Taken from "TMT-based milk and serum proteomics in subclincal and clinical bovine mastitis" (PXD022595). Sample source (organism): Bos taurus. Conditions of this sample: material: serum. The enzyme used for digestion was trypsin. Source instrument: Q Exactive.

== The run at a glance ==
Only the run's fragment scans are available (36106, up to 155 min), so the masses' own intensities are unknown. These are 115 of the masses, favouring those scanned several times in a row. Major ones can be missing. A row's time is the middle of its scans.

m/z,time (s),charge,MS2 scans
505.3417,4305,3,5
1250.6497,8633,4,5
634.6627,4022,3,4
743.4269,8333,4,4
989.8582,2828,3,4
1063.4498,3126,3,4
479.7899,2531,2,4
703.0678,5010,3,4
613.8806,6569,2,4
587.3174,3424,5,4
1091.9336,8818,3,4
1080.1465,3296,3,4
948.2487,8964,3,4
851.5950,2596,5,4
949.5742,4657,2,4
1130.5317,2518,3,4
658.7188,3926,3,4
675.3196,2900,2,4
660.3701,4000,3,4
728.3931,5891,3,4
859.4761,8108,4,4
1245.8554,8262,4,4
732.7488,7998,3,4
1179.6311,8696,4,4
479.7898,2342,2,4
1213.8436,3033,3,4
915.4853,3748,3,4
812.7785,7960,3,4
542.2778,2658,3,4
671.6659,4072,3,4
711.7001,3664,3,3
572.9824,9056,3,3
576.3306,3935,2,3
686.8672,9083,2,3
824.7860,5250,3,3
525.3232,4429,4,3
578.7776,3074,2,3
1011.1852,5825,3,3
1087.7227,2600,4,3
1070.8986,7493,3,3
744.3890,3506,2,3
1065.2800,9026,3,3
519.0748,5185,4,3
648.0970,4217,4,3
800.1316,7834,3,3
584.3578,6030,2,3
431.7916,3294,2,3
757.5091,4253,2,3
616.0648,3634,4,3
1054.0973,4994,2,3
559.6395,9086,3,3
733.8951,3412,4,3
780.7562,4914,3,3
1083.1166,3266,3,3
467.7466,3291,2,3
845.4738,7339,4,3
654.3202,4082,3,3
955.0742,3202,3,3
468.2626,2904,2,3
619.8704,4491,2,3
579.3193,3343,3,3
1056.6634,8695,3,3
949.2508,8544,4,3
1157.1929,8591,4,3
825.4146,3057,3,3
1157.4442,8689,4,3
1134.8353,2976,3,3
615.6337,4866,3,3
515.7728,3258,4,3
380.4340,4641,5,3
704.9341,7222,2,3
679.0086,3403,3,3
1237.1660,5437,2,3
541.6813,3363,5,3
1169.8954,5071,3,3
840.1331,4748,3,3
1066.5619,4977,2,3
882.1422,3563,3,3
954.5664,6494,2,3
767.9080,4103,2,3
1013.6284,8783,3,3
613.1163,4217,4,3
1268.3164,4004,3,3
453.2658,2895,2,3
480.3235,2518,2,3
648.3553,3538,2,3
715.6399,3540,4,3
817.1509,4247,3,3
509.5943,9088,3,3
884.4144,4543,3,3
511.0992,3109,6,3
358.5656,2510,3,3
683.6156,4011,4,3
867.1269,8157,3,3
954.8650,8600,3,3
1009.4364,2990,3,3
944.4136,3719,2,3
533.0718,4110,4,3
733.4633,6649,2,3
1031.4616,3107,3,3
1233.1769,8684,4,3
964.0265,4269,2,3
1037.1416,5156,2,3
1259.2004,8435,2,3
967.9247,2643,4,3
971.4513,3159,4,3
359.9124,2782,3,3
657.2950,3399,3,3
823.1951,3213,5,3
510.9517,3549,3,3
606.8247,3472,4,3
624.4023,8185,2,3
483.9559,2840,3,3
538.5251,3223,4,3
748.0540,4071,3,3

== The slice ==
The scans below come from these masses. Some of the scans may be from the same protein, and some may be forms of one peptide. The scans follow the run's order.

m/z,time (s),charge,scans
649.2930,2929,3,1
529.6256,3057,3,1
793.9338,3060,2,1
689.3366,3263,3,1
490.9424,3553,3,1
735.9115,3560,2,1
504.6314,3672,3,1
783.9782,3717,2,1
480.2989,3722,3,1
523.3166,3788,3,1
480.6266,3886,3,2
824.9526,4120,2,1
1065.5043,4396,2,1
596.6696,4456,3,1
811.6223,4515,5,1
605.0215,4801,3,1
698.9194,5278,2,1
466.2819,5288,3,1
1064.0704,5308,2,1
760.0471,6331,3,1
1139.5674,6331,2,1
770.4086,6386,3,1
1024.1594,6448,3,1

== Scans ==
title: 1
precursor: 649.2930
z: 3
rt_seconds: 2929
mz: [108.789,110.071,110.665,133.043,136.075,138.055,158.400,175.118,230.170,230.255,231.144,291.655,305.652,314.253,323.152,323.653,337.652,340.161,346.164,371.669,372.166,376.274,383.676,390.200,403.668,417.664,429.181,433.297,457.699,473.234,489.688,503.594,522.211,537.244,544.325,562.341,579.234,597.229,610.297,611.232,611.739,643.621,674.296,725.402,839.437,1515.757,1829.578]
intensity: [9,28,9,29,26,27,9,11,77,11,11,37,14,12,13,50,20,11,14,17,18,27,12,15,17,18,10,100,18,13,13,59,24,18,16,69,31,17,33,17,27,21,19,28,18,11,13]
First choice: (+229.16)-C(+57.02)M(+15.99)HC(+57.02)SGENYEGK(+229.16) [confident, 99%]
Source protein: Plasminogen (PLG, P06868)
Ion assignments:
110.071  H immonium
133.043  C(cam) immonium
136.075  Y immonium
230.170  cleaved tag
337.652  b3^2
376.274  y1
390.200  b1
417.664  b4^2
433.297  y2
473.234  b2-CH4SO
489.688  b6^2
537.244  b2
544.325  y3-H2O
562.341  y3
610.297  b3-CH4SO
611.232  b8^2
643.621  prec-NH3^3
674.296  b3
725.402  y4
839.437  y5

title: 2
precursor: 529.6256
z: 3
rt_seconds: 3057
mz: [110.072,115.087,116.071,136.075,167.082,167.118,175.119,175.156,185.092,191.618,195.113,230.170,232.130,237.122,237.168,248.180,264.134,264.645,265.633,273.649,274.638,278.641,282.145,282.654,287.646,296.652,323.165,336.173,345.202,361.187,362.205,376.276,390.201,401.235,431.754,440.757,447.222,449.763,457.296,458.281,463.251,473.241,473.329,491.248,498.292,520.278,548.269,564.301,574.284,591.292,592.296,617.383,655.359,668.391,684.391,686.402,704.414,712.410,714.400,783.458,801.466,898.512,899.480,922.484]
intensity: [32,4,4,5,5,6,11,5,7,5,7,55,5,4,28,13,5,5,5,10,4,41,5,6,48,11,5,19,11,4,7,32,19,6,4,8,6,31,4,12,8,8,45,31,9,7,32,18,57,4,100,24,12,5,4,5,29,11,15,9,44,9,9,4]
First choice: (+229.16)-C(+57.02)TTPPPSSGPK(+229.16) [confident, 99%]
Source protein: Plasminogen (PLG, P06868)
Ion assignments:
167.082  int(PS-H2O)
167.118  int(PP-CO)
185.092  int(PS)
195.113  int(PP)
230.170  cleaved tag
237.168  y2^2
264.134  int(PPS-H2O)
282.145  int(PPS)
362.205  a1
376.276  y1
390.201  b1
401.235  y6^2
440.757  y7-H2O^2
449.763  y7^2
463.251  a2
473.241  b2-H2O
473.329  y2
491.248  b2
498.292  y8^2
564.301  a3
574.284  b3-H2O
592.296  b3
617.383  y4
686.402  y5-H2O
704.414  y5
783.458  y6-H2O
801.466  y6
898.512  y7

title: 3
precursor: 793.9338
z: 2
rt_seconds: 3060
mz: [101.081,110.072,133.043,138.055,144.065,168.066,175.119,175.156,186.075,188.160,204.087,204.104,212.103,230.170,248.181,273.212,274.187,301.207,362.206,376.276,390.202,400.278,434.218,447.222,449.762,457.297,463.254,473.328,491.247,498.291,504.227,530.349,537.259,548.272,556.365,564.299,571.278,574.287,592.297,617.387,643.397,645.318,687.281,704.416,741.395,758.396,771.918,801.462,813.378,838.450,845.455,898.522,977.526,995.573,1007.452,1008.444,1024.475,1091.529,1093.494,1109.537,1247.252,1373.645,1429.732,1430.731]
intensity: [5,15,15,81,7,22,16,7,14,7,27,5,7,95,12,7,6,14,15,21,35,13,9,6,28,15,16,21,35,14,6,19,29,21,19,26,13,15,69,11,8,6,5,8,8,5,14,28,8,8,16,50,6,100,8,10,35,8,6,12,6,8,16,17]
The same neutral mass as scan 2, in a different charge state and at about the same time. Shared peaks include scan 2's y1, y2, y4, y5, y6, y7, y7^2 and y8^2.
First choice: (+229.16)-C(+57.02)TTPPPSSGPK(+229.16) [confident, 99%]
Source protein: Plasminogen (PLG, P06868)
Ion assignments:
133.043  C(cam) immonium
230.170  cleaved tag
362.206  a1
376.276  y1
390.202  b1
449.762  y7^2
463.254  a2
473.328  y2
491.247  b2
498.291  y8^2
530.349  y3
564.299  a3
574.287  b3-H2O
592.297  b3
617.387  y4
704.416  y5
801.462  y6
898.522  y7
995.573  y8

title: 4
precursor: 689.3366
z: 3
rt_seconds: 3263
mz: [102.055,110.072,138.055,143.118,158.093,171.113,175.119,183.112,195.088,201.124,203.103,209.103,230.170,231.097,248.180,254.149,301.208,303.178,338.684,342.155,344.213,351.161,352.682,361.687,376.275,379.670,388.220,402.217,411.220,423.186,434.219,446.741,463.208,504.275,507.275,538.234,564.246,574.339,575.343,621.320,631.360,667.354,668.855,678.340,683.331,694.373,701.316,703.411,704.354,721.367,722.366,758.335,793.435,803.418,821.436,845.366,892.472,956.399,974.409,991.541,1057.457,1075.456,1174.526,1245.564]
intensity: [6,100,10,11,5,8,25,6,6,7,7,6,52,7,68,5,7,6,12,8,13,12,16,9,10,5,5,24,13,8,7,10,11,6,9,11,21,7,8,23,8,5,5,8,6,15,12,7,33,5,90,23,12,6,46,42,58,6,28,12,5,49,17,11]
First choice: (+229.16)-NYGGTVAVTESGHTC(+57.02)QR [confident, 99%]
Source protein: Plasminogen (PLG, P06868)
Ion assignments:
102.055  E immonium
110.072  H immonium
143.118  int(VA-CO)
158.093  y1-NH3
171.113  int(VA)
175.119  y1
183.112  int(TV-H2O)
195.088  int(GH)
201.124  int(TV)
203.103  int(TE-CO)
230.170  cleaved tag
231.097  int(TE)
303.178  y2
342.155  y5-H2O^2
344.213  b1
351.161  y5^2
379.670  y6^2
423.186  y7^2
463.208  y3
507.275  b2
538.234  y9^2
621.320  b4
683.331  prec-H2O^3
694.373  a5
701.316  y5
704.354  b5-H2O
722.366  b5
758.335  y6
793.435  a6
803.418  b6-H2O
821.436  b6
845.366  y7
892.472  b7
956.399  y8-H2O
974.409  y8
991.541  b8
1057.457  y9-H2O
1075.456  y9
1174.526  y10
1245.564  y11

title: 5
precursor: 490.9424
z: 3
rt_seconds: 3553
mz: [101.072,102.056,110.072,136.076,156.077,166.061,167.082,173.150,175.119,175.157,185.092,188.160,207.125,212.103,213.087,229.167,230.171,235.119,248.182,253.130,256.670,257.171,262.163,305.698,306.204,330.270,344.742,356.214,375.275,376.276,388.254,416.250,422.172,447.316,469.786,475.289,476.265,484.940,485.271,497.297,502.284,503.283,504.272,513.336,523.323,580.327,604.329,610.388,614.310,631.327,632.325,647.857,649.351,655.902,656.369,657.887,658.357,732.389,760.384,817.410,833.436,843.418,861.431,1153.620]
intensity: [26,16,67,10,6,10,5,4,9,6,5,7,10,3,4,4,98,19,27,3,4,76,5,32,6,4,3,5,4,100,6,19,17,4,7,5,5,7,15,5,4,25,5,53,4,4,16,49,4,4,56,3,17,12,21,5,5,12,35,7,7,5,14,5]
First choice: (+229.16)-WSEQTPHK(+229.16) [confident, 99%]
Source protein: Plasminogen (PLG, P06868)
Ion assignments:
101.072  Q immonium
102.056  E immonium
110.072  H immonium
207.125  int(PH-CO)
230.171  cleaved tag
235.119  int(PH)
257.171  y2^2
305.698  y3^2
376.276  y1
388.254  a1
416.250  b1
475.289  a2
484.940  prec-H2O^3
485.271  prec-NH3^3
503.283  b2
513.336  y2
604.329  a3
610.388  y3
614.310  b3-H2O
632.325  b3
732.389  a4
760.384  b4
833.436  a5
843.418  b5-H2O
861.431  b5

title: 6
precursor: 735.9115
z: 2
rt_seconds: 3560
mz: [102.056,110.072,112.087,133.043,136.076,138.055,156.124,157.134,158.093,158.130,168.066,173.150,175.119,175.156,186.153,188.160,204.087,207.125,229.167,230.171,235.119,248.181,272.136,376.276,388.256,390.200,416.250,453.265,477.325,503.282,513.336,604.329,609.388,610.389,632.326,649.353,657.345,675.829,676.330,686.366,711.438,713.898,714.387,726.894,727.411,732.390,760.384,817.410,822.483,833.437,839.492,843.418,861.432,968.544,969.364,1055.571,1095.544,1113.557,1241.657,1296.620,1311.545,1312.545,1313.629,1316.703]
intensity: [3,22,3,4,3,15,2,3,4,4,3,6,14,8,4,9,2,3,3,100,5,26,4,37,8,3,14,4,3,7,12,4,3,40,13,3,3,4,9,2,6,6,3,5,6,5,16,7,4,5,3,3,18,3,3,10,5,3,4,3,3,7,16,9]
The same neutral mass as scan 5, at another charge and at about the same time. The peaks in common include scan 5's b1, b2, b3, b4, b5, y1, y2 and y3.
First choice: (+229.16)-WSEQTPHK(+229.16) [confident, 99%]
Source protein: Plasminogen (PLG, P06868)
Ion assignments:
102.056  E immonium
110.072  H immonium
207.125  int(PH-CO)
230.171  cleaved tag
235.119  int(PH)
376.276  y1
388.256  a1
416.250  b1
503.282  b2
513.336  y2
604.329  a3
610.389  y3
632.326  b3
711.438  y4
732.390  a4
760.384  b4
833.437  a5
839.492  y5
843.418  b5-H2O
861.432  b5
968.544  y6
1055.571  y7
1095.544  b7

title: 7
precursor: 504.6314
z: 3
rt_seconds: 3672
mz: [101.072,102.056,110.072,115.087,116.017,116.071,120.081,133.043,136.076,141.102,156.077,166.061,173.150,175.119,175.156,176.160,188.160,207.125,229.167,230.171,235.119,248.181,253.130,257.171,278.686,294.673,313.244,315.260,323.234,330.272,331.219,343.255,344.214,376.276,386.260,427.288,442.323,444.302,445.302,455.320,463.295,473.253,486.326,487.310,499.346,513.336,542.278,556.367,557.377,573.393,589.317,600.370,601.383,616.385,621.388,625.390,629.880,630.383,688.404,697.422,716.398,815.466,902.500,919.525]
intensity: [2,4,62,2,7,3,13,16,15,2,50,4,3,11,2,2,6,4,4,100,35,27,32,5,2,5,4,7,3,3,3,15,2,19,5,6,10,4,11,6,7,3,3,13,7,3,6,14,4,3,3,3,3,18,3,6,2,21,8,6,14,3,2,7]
First choice: (+229.16)-IVGGC(+57.02)VSK(+229.16)PH [confident, 99%]
Source protein: Plasminogen (PLG, P06868)
Ion assignments:
110.072  H immonium
133.043  C(cam) immonium
156.077  y1
230.171  cleaved tag
235.119  y2-H2O
253.130  y2
315.260  a1
343.255  b1
442.323  b2
499.346  b3
556.367  b4
630.383  b8^2
688.404  a5
697.422  y4
716.398  b5
815.466  b6
902.500  b7

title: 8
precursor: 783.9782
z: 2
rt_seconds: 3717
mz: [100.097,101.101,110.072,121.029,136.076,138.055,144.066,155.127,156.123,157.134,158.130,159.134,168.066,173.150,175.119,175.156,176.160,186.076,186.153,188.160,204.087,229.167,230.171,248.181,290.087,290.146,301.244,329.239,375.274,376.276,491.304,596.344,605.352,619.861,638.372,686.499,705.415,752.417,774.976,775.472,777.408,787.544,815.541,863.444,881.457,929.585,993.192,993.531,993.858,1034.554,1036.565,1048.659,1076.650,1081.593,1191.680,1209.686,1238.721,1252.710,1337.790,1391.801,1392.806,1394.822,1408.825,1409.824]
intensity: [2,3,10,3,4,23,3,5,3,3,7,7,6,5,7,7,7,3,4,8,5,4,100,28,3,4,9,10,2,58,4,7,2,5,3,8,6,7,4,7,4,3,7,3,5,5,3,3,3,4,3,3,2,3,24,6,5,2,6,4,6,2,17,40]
First choice: (+229.16)-VK(+229.16)ENFDK(+229.16) [confident, 99%]
Source protein: Retinol-binding protein 4 (RBP4, P18902)
Ion assignments:
230.171  cleaved tag
301.244  a1
329.239  b1
376.276  y1
491.304  y2
596.344  b6^2
619.861  y6^2
638.372  y3
686.499  b2
752.417  y4
774.976  prec-H2O^2
775.472  prec-NH3^2
787.544  a3
815.541  b3
863.444  y5-H2O
881.457  y5
929.585  b4
1048.659  a5
1076.650  b5
1191.680  b6
1238.721  y6

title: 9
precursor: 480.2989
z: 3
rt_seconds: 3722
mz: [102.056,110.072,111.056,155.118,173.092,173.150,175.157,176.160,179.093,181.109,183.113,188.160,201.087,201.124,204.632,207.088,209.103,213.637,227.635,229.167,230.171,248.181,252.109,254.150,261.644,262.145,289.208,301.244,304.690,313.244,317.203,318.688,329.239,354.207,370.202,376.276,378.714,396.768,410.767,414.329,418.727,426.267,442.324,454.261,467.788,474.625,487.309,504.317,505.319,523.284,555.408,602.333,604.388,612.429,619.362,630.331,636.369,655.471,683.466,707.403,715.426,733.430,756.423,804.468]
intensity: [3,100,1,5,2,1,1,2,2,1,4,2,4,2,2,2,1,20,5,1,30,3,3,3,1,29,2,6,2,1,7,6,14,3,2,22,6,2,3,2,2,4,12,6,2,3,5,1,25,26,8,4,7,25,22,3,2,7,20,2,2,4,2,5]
First choice: (+229.16)-VILGAHNEK(+229.16) [confident, 99%]
Source protein: Plasminogen (PLG, P06868)
Ion assignments:
102.056  E immonium
110.072  H immonium
181.109  int(AH-CO)
209.103  int(AH)
230.171  cleaved tag
252.109  int(HN)
301.244  a1
329.239  b1
370.202  y4-NH3^2
376.276  y1
378.714  y4^2
410.767  b6^2
414.329  a2
442.324  b2
467.788  b7^2
474.625  prec-NH3^3
487.309  y2-H2O
505.319  y2
555.408  b3
602.333  y3-NH3
612.429  b4
619.362  y3
655.471  a5
683.466  b5
756.423  y4

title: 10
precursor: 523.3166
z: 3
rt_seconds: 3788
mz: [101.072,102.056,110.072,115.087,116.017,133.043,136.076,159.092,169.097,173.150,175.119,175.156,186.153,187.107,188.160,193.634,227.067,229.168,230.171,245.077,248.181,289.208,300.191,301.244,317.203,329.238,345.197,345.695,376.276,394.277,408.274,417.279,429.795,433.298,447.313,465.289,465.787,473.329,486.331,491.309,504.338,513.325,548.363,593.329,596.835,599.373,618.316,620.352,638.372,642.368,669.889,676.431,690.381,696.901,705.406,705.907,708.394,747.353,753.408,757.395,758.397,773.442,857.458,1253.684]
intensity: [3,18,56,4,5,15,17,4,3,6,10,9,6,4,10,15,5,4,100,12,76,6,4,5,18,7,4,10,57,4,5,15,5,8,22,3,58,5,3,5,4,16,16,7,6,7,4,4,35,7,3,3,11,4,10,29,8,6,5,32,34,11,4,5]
Compared with scan 8, this peptide measures about 0.99 Da heavier. The peaks in common include scan 8's b1, y1 and y3. Shifted by that mass, divided by the ion's charge: scan 8's b6^2 to 596.835, y6^2 to 620.352.
First choice: (+229.16)-VK(+229.16)EN(+0.98)FDK(+229.16) [confident, 98%]
Source protein: Retinol-binding protein 4 (RBP4, P18902)
Ion assignments:
102.056  E immonium
230.171  cleaved tag
301.244  a1
329.238  b1
376.276  y1
408.274  b3^2
465.787  b4^2
596.835  b6^2
620.352  y6^2
638.372  y3

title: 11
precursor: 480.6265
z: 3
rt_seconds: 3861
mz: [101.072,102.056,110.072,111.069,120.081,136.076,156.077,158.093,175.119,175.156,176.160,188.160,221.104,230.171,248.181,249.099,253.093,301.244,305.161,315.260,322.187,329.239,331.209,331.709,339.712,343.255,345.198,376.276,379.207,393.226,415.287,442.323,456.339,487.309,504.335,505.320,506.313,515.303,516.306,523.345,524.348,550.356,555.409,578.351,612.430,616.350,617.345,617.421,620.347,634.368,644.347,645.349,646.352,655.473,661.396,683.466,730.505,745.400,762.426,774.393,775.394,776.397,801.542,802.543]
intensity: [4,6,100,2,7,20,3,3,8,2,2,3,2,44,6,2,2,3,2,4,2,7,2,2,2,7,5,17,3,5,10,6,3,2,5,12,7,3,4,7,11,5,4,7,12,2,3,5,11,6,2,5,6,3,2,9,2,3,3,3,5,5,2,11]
Against scan 9, this peptide measures about 0.98 Da heavier. Recurring here: scan 9's b1, b2, b3, b4, b5, y1 and y2. Moved by the same mass, divided by the ion's charge: that scan's y3 to 620.347, y4^2 to 379.207.
First choice: (+229.16)-VILGAHN(+0.98)EK(+229.16) [confident, 99%]
Source protein: Plasminogen (PLG, P06868)
Ion assignments:
102.056  E immonium
110.072  H immonium
230.171  cleaved tag
253.093  int(HN(+0.98))
301.244  a1
329.239  b1
376.276  y1
379.207  y4^2
442.323  b2
487.309  y2-H2O
505.320  y2
555.409  b3
612.430  b4
620.347  y3
655.473  a5
683.466  b5

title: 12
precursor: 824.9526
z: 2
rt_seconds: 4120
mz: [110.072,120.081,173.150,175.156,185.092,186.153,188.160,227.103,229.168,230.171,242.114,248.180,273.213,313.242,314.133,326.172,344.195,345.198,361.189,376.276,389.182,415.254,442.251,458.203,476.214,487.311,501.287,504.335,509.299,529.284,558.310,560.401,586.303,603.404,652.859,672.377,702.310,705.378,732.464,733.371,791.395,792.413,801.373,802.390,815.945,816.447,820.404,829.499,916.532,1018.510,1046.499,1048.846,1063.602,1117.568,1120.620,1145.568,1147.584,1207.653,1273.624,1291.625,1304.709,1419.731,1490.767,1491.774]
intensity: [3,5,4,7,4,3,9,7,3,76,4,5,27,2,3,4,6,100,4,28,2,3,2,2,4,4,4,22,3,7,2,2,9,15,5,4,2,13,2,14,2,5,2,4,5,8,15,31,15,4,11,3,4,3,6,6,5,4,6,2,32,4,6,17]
First choice: (+229.16)-DPSGFSPEVQK(+229.16) [confident, 99%]
Source protein: Retinol-binding protein 4 (RBP4, P18902)
Ion assignments:
120.081  F immonium
185.092  int(PS)
227.103  int(PE)
230.171  cleaved tag
242.114  int(PSG)
314.133  int(SPE)
326.172  int(PEV)
345.198  b1
376.276  y1
389.182  int(PSGF)
415.254  y5^2
442.251  b2
476.214  int(PSGFS)
487.311  y2-NH3
501.287  a3
504.335  y2
529.284  b3
558.310  a4
586.303  b4
603.404  y3
652.859  y10^2
705.378  a5
733.371  b5
792.413  a6
802.390  b6-H2O
815.945  prec-H2O^2
816.447  prec-H2O^2 M+1
820.404  b6
829.499  y5
916.532  y6
1018.510  a8
1046.499  b8
1063.602  y7
1117.568  a9
1120.620  y8
1145.568  b9
1207.653  y9
1273.624  b10
1304.709  y10

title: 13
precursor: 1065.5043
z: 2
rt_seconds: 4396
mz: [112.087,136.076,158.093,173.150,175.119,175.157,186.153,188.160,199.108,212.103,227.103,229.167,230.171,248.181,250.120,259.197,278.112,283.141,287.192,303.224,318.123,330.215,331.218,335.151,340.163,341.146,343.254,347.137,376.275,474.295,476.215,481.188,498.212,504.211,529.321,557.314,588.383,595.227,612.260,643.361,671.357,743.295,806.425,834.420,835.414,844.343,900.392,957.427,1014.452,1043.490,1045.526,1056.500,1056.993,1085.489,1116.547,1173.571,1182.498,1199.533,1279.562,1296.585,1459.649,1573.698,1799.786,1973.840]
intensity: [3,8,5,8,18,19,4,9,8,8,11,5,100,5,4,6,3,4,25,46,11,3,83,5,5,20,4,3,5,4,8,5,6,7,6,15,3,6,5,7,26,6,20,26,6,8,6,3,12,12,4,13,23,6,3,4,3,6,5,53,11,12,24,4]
First choice: (+229.16)-TPENYPNAGLTMNYC(+57.02)R [confident, 99%]
Source protein: Plasminogen (PLG, P06868)
Ion assignments:
112.087  R-NH3 immonium
136.076  Y immonium
158.093  y1-NH3
175.119  y1
199.108  int(PE-CO)
212.103  int(PN)
227.103  int(PE)
230.171  cleaved tag
250.120  int(NY-CO)
278.112  int(NY)
283.141  int(PNA)
303.224  a1
318.123  y2-NH3
331.218  b1
335.151  y2
340.163  int(PNAG)
341.146  int(PEN)
347.137  int(TMN)
481.188  y3-NH3
498.212  y3
504.211  int(PENY)
529.321  a3
557.314  b3
595.227  y4-NH3
612.260  y4
643.361  a4
671.357  b4
743.295  y5
806.425  a5
834.420  b5
844.343  y6
900.392  y15^2
957.427  y7
1014.452  y8
1045.526  b7
1056.500  prec-H2O^2
1056.993  prec-NH3^2
1085.489  y9
1116.547  b8
1173.571  b9
1182.498  y10-NH3
1199.533  y10
1279.562  y11-NH3
1296.585  y11
1459.649  y12
1573.698  y13
1799.786  y15

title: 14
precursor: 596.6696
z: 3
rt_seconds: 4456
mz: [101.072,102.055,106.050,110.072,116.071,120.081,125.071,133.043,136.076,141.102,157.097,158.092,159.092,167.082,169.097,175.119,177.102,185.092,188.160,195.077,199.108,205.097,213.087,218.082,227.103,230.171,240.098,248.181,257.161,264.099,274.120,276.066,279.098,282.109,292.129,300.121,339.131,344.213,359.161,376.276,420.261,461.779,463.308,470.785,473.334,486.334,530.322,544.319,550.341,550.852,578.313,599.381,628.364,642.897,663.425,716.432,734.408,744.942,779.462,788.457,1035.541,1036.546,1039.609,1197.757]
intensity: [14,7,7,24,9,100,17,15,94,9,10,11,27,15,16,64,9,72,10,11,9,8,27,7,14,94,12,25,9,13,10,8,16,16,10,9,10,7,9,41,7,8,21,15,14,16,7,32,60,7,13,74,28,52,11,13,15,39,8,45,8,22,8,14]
First choice: DPSGFSPEVQK(+229.16)IVR [confident, 99%]
Source protein: Retinol-binding protein 4 (RBP4, P18902)
Ion assignments:
101.072  Q immonium
102.055  E immonium
120.081  F immonium
158.092  y1-NH3
175.119  y1
177.102  int(GF-CO)
185.092  a2
195.077  b2-H2O
199.108  int(PE-CO)
205.097  int(GF)
213.087  b2
227.103  int(PE)
230.171  cleaved tag
257.161  y2-NH3
274.120  int(SGF-H2O)
282.109  b3-H2O
292.129  int(SGF)
300.121  b3
339.131  b4-H2O
486.334  y6^2
550.852  y7^2
599.381  y8^2
642.897  y9^2
716.432  y10^2
744.942  y11^2
788.457  y12^2
1197.757  y8

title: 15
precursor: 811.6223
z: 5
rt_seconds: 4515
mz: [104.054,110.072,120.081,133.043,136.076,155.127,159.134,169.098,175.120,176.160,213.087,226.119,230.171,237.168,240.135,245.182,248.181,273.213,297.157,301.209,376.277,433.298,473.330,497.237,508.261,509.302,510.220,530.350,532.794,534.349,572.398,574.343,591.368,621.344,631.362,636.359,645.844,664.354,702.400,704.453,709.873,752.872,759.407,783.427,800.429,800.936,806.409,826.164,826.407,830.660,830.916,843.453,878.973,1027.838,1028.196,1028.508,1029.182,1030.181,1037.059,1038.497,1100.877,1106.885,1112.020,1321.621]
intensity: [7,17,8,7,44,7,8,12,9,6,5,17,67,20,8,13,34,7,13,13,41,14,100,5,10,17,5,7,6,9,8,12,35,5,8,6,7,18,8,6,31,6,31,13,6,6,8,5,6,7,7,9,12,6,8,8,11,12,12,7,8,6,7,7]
First choice: (+229.16)-K(+229.16)C(+57.02)SETPEQVPAAPQAPGVENPPEADC(+57.02)MIGTGK(+229.16) as its M+1 isotope [likely, 80%]; (+229.16)-K(+229.16)C(+57.02)SETPEQVPAAPQAPGVEN(+0.98)PPEADC(+57.02)MIGTGK(+229.16) [unlikely, 10%]
Source protein: Plasminogen (PLG, P06868)
Ion assignments under the best match:
104.054  M immonium
133.043  C(cam) immonium
226.119  int(APG)
230.171  cleaved tag
240.135  int(PAA)
297.157  int(APQ)
376.277  y1
433.298  y2
497.237  int(PGVEN)
510.220  int(PPEAD)
532.794  b5^2
534.349  y3
574.343  y4-NH3
591.368  y4
645.844  b7^2
704.453  y5
709.873  b8^2
752.872  y12^2
759.407  b9^2
843.453  b11^2
878.973  b12^2

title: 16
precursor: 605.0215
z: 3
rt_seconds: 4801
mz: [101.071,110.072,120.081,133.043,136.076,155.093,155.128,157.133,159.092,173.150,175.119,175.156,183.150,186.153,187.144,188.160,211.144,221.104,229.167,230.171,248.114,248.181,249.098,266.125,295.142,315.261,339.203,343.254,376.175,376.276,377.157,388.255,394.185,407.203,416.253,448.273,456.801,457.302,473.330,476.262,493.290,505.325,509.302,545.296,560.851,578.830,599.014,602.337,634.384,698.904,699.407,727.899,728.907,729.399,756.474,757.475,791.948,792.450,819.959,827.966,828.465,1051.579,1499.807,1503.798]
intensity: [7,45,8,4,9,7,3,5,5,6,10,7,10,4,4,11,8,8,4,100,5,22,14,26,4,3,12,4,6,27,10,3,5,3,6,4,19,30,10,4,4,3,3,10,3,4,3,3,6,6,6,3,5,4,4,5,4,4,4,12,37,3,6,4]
First choice: (+229.16)-WEFC(+57.02)NLK(+229.16)K(+229.16) as its M+1 isotope [possible, 60%]
Source protein: Plasminogen (PLG, P06868), if the peptide is right
Ion assignments:
120.081  F immonium
133.043  C(cam) immonium
159.092  W immonium
230.171  cleaved tag
376.276  y1
388.255  a1
416.253  b1
545.296  b2
560.851  y5^2
599.014  prec-NH3^3
634.384  y6^2
698.904  y7^2
699.407  y7^2 M+1

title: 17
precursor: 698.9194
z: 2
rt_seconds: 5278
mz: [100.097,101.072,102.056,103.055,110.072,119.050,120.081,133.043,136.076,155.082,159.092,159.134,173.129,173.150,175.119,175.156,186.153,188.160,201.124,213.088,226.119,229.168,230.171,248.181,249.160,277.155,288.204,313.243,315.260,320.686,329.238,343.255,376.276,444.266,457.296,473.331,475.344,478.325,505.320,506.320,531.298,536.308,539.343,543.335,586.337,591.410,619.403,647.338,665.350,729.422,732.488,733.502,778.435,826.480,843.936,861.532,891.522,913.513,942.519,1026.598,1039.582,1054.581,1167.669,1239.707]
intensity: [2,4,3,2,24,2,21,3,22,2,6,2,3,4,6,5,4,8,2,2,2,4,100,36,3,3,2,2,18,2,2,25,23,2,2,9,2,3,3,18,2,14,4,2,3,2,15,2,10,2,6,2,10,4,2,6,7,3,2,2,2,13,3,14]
First choice: (+229.16)-IYLLEC(+57.02)K(+229.16) [confident, 99%]
Source protein: Plasminogen (PLG, P06868)
Ion assignments:
102.056  E immonium
133.043  C(cam) immonium
136.076  Y immonium
230.171  cleaved tag
315.260  a1
343.255  b1
376.276  y1
478.325  a2
506.320  b2
536.308  y2
591.410  a3
619.403  b3
647.338  y3-H2O
665.350  y3
732.488  b4
778.435  y4
861.532  b5
891.522  y5
1054.581  y6

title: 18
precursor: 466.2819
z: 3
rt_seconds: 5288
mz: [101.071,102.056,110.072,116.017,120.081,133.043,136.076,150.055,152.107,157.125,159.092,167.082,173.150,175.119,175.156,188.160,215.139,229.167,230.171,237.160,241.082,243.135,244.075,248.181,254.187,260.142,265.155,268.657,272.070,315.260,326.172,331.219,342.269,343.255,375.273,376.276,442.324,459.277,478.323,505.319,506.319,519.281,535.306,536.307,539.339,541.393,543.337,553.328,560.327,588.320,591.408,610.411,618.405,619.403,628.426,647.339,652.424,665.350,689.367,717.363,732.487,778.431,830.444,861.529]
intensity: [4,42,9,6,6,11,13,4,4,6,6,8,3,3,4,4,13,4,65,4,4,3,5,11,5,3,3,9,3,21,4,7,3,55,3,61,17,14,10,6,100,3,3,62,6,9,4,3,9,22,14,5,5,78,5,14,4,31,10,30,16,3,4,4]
The same neutral mass as scan 17, in a different charge state and at about the same time. Shared peaks include scan 17's b2, b3, b4, b5, y1, y2, y3 and y4.
First choice: (+229.16)-IYLLEC(+57.02)K(+229.16) [confident, 99%]
Source protein: Plasminogen (PLG, P06868)
Ion assignments:
102.056  E immonium
133.043  C(cam) immonium
136.076  Y immonium
215.139  int(LE-CO)
230.171  cleaved tag
243.135  int(LE)
260.142  y2-NH3^2
268.657  y2^2
315.260  a1
343.255  b1
376.276  y1
478.323  a2
506.319  b2
519.281  y2-NH3
536.307  y2
591.408  a3
619.403  b3
647.339  y3-H2O
665.350  y3
732.487  b4
778.431  y4
861.529  b5

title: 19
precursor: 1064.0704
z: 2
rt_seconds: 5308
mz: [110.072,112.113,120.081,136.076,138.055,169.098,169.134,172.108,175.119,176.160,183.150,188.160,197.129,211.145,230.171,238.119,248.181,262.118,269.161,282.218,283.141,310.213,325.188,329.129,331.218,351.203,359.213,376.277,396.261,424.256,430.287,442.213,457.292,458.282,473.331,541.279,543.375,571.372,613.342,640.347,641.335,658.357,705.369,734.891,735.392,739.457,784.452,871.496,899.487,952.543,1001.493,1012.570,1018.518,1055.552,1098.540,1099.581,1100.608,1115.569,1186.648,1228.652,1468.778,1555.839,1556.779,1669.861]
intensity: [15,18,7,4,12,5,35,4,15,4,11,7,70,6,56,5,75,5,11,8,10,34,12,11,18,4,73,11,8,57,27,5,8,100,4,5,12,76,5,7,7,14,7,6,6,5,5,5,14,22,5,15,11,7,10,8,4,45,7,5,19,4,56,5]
First choice: (+229.16)-EVIPAC(+57.02)LPPPNYMVAAR [confident, 99%]
Source protein: Plasminogen (PLG, P06868)
Ion assignments:
136.076  Y immonium
169.098  int(PA)
175.119  y1
183.150  int(IP-CO)
211.145  int(IP)
230.171  cleaved tag
310.213  int(VIP)
329.129  int(PAC(+57.02))
331.218  a1
359.213  b1
430.287  a2
442.213  int(IPAC(+57.02))
458.282  b2
543.375  a3
571.372  b3
739.457  b5
871.496  a6
899.487  b6
1001.493  y9-NH3
1012.570  b7
1018.518  y9
1055.552  prec-NH3^2
1098.540  y10-NH3
1115.569  y10
1228.652  y11
1556.779  y14
1669.861  y15

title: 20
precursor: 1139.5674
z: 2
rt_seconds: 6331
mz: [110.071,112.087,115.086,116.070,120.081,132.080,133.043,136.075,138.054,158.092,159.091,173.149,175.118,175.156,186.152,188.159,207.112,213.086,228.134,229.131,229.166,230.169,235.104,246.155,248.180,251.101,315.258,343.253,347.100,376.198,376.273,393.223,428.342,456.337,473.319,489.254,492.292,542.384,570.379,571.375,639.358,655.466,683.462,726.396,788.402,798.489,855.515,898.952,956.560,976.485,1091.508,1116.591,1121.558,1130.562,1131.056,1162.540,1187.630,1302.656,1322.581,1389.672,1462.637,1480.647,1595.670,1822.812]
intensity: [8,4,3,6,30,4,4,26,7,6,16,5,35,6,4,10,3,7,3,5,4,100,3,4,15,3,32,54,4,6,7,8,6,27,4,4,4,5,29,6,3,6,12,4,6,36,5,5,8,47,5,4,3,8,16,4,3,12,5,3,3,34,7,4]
First choice: (+229.16)-LLNLDGTC(+57.02)ADSYSFVFAR [probable, 90%]
Source protein: Retinol-binding protein 4 (RBP4, P18902)
Ion assignments:
112.087  R-NH3 immonium
120.081  F immonium
133.043  C(cam) immonium
136.075  Y immonium
158.092  y1-NH3
175.118  y1
228.134  int(LN)
229.131  y2-NH3
230.169  cleaved tag
246.155  y2
251.101  int(SY)
315.258  a1
343.253  b1
347.100  int(C(+57.02)AD)
376.198  y3-NH3
393.223  y3
428.342  a2
456.337  b2
492.292  y4
542.384  a3
570.379  b3
639.358  y5
655.466  a4
683.462  b4
726.396  y6
798.489  b5
855.515  b6
956.560  b7
976.485  y8
1091.508  y9
1116.591  b8
1130.562  prec-H2O^2
1131.056  prec-NH3^2
1162.540  y10
1187.630  b9
1302.656  b10
1322.581  y11
1389.672  b11
1462.637  y13-H2O
1480.647  y13
1595.670  y14
1822.812  y16

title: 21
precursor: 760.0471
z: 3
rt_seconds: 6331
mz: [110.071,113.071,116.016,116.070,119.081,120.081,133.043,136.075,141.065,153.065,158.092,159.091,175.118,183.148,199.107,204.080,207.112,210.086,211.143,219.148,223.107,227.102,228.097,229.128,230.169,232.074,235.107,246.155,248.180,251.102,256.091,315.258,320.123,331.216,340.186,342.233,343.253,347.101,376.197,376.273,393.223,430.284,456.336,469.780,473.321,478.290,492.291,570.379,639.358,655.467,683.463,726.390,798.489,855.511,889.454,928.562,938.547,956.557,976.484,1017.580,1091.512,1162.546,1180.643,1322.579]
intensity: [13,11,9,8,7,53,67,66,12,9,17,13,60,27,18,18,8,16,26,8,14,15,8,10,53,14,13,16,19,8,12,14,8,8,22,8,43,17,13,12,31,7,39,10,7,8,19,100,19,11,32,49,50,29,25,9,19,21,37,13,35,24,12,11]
The same neutral mass as scan 20, in a different charge state and at about the same time. Shared peaks include scan 20's y3, y4, y5, y6, y8, y9, y10 and y11.
First choice: (+229.16)-LLNLDGTC(+57.02)ADSYSFVFAR [probable, 90%]
Source protein: Retinol-binding protein 4 (RBP4, P18902)
Ion assignments:
120.081  F immonium
133.043  C(cam) immonium
136.075  Y immonium
158.092  y1-NH3
175.118  y1
204.080  int(C(+57.02)A-CO)
207.112  int(SF-CO)
223.107  int(SY-CO)
229.128  y2-NH3
230.169  cleaved tag
232.074  int(C(+57.02)A)
235.107  int(SF)
246.155  y2
251.102  int(SY)
315.258  a1
343.253  b1
347.101  int(C(+57.02)AD)
376.197  y3-NH3
393.223  y3
456.336  b2
492.291  y4
570.379  b3
639.358  y5
655.467  a4
683.463  b4
726.390  y6
798.489  b5
855.511  b6
889.454  y7
928.562  a7
938.547  b7-H2O
956.557  b7
976.484  y8
1091.512  y9
1162.546  y10
1322.579  y11

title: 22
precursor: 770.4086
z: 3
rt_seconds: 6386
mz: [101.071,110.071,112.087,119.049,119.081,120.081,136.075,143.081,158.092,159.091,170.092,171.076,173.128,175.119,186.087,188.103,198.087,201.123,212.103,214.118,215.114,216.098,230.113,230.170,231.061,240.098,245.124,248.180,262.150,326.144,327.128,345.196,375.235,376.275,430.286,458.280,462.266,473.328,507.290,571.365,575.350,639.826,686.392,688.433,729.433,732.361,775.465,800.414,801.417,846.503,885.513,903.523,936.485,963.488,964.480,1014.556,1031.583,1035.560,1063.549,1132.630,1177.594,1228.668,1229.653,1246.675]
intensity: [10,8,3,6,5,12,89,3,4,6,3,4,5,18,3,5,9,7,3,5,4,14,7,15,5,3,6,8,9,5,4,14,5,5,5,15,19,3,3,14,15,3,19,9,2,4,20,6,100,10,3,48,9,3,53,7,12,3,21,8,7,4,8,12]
First choice: (+229.16)-DLLDDYVNTQGASLLSLSR [confident, 99%]
Source protein: Plasminogen (PLG, P06868)
Ion assignments:
101.071  Q immonium
112.087  R-NH3 immonium
136.075  Y immonium
158.092  y1-NH3
173.128  int(SL-CO)
175.119  y1
186.087  int(QG)
188.103  int(NT-CO)
198.087  int(NT-H2O)
201.123  int(SL)
212.103  int(TQ-H2O)
214.118  int(VN)
216.098  int(NT)
230.113  int(TQ)
230.170  cleaved tag
231.061  int(DD)
245.124  y2-NH3
262.150  y2
345.196  b1
375.235  y3
430.286  a2
458.280  b2
462.266  y4
507.290  y10-H2O^2
571.365  b3
575.350  y5
686.392  b4
688.433  y6
775.465  y7
801.417  b5
846.503  y8
885.513  y9-H2O
903.523  y9
936.485  a6
964.480  b6
1014.556  y10-NH3
1031.583  y10
1035.560  a7
1063.549  b7
1132.630  y11
1177.594  b8
1228.668  y12-H2O
1229.653  y12-NH3
1246.675  y12

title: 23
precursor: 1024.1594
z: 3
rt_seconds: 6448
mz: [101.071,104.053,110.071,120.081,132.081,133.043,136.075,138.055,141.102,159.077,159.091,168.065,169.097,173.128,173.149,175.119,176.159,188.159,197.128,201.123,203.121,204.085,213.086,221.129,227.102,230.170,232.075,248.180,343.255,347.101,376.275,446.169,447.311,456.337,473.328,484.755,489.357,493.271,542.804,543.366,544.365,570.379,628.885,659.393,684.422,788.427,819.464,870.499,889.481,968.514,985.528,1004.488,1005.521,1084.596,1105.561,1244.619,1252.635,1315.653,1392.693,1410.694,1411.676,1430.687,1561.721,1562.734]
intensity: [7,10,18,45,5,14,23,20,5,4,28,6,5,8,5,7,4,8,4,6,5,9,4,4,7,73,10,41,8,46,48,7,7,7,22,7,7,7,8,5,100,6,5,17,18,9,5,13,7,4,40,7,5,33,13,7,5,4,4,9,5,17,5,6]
First choice: (+229.16)-LLNNWDVC(+57.02)ADMVGTFTDTEDPAK(+229.16) [probable, 90%]
Source protein: Retinol-binding protein 4 (RBP4, P18902)
Ion assignments:
104.053  M immonium
120.081  F immonium
133.043  C(cam) immonium
141.102  int(PA-CO)
159.077  int(GT)
159.091  W immonium
169.097  int(PA)
213.086  int(DP)
230.170  cleaved tag
232.075  int(C(+57.02)A)
343.255  b1
347.101  int(C(+57.02)AD)
376.275  y1
446.169  int(DVC(+57.02)A)
447.311  y2
456.337  b2
544.365  y3
570.379  b3
659.393  y4
684.422  b4
788.427  y5
870.499  b5
889.481  y6
968.514  b6-NH3
985.528  b6
1084.596  b7
1105.561  y8
1244.619  b8
1252.635  y9
1315.653  b9
1392.693  y11-H2O
1410.694  y11
1430.687  b10
1561.721  b11
1562.734  b11 M+1

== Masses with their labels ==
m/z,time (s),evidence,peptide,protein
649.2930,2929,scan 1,(+229.16)-C(+57.02)M(+15.99)HC(+57.02)SGENYEGK(+229.16),PLG
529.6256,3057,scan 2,(+229.16)-C(+57.02)TTPPPSSGPK(+229.16),PLG
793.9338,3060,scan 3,(+229.16)-C(+57.02)TTPPPSSGPK(+229.16),PLG
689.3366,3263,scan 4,(+229.16)-NYGGTVAVTESGHTC(+57.02)QR,PLG
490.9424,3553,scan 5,(+229.16)-WSEQTPHK(+229.16),PLG
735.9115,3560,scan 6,(+229.16)-WSEQTPHK(+229.16),PLG
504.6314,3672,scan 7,(+229.16)-IVGGC(+57.02)VSK(+229.16)PH,PLG
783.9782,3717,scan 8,(+229.16)-VK(+229.16)ENFDK(+229.16),RBP4
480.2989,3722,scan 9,(+229.16)-VILGAHNEK(+229.16),PLG
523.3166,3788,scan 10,(+229.16)-VK(+229.16)EN(+0.98)FDK(+229.16),RBP4
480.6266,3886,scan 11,(+229.16)-VILGAHN(+0.98)EK(+229.16),PLG
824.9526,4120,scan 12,(+229.16)-DPSGFSPEVQK(+229.16),RBP4
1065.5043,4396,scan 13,(+229.16)-TPENYPNAGLTMNYC(+57.02)R,PLG
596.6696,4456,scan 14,DPSGFSPEVQK(+229.16)IVR,RBP4
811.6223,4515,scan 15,(+229.16)-K(+229.16)C(+57.02)SETPEQVPAAPQAPGVENPPEADC(+57.02)MIGTGK(+229.16) as its M+1 isotope (uncertain),PLG
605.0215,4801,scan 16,(+229.16)-WEFC(+57.02)NLK(+229.16)K(+229.16) as its M+1 isotope (uncertain),"PLG, if the peptide is right"
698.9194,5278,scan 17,(+229.16)-IYLLEC(+57.02)K(+229.16),PLG
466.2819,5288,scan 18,(+229.16)-IYLLEC(+57.02)K(+229.16),PLG
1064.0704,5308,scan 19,(+229.16)-EVIPAC(+57.02)LPPPNYMVAAR,PLG
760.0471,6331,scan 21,(+229.16)-LLNLDGTC(+57.02)ADSYSFVFAR,RBP4
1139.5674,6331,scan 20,(+229.16)-LLNLDGTC(+57.02)ADSYSFVFAR,RBP4
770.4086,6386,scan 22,(+229.16)-DLLDDYVNTQGASLLSLSR,PLG
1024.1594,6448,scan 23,(+229.16)-LLNNWDVC(+57.02)ADMVGTFTDTEDPAK(+229.16),RBP4

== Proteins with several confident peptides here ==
- Scans 1, 2, 3, 4, 5, 6, 7, 9, 11, 13, 15, 17, 18, 19 and 22: 11 peptides of Plasminogen (PLG, P06868). These scans cover residues 27-45, 105-111, 192-203, 269-279, 289-313, 419-434, 460-491, 584-593, 637-645 and 682-698 of its 812 residues. Scan 16 may belong here too.
- Scans 8, 10, 12, 14, 20, 21 and 23: 5 peptides of Retinol-binding protein 4 (RBP4, P18902). These scans cover residues 11-17, 63-85 and 122-153 of its 183 residues.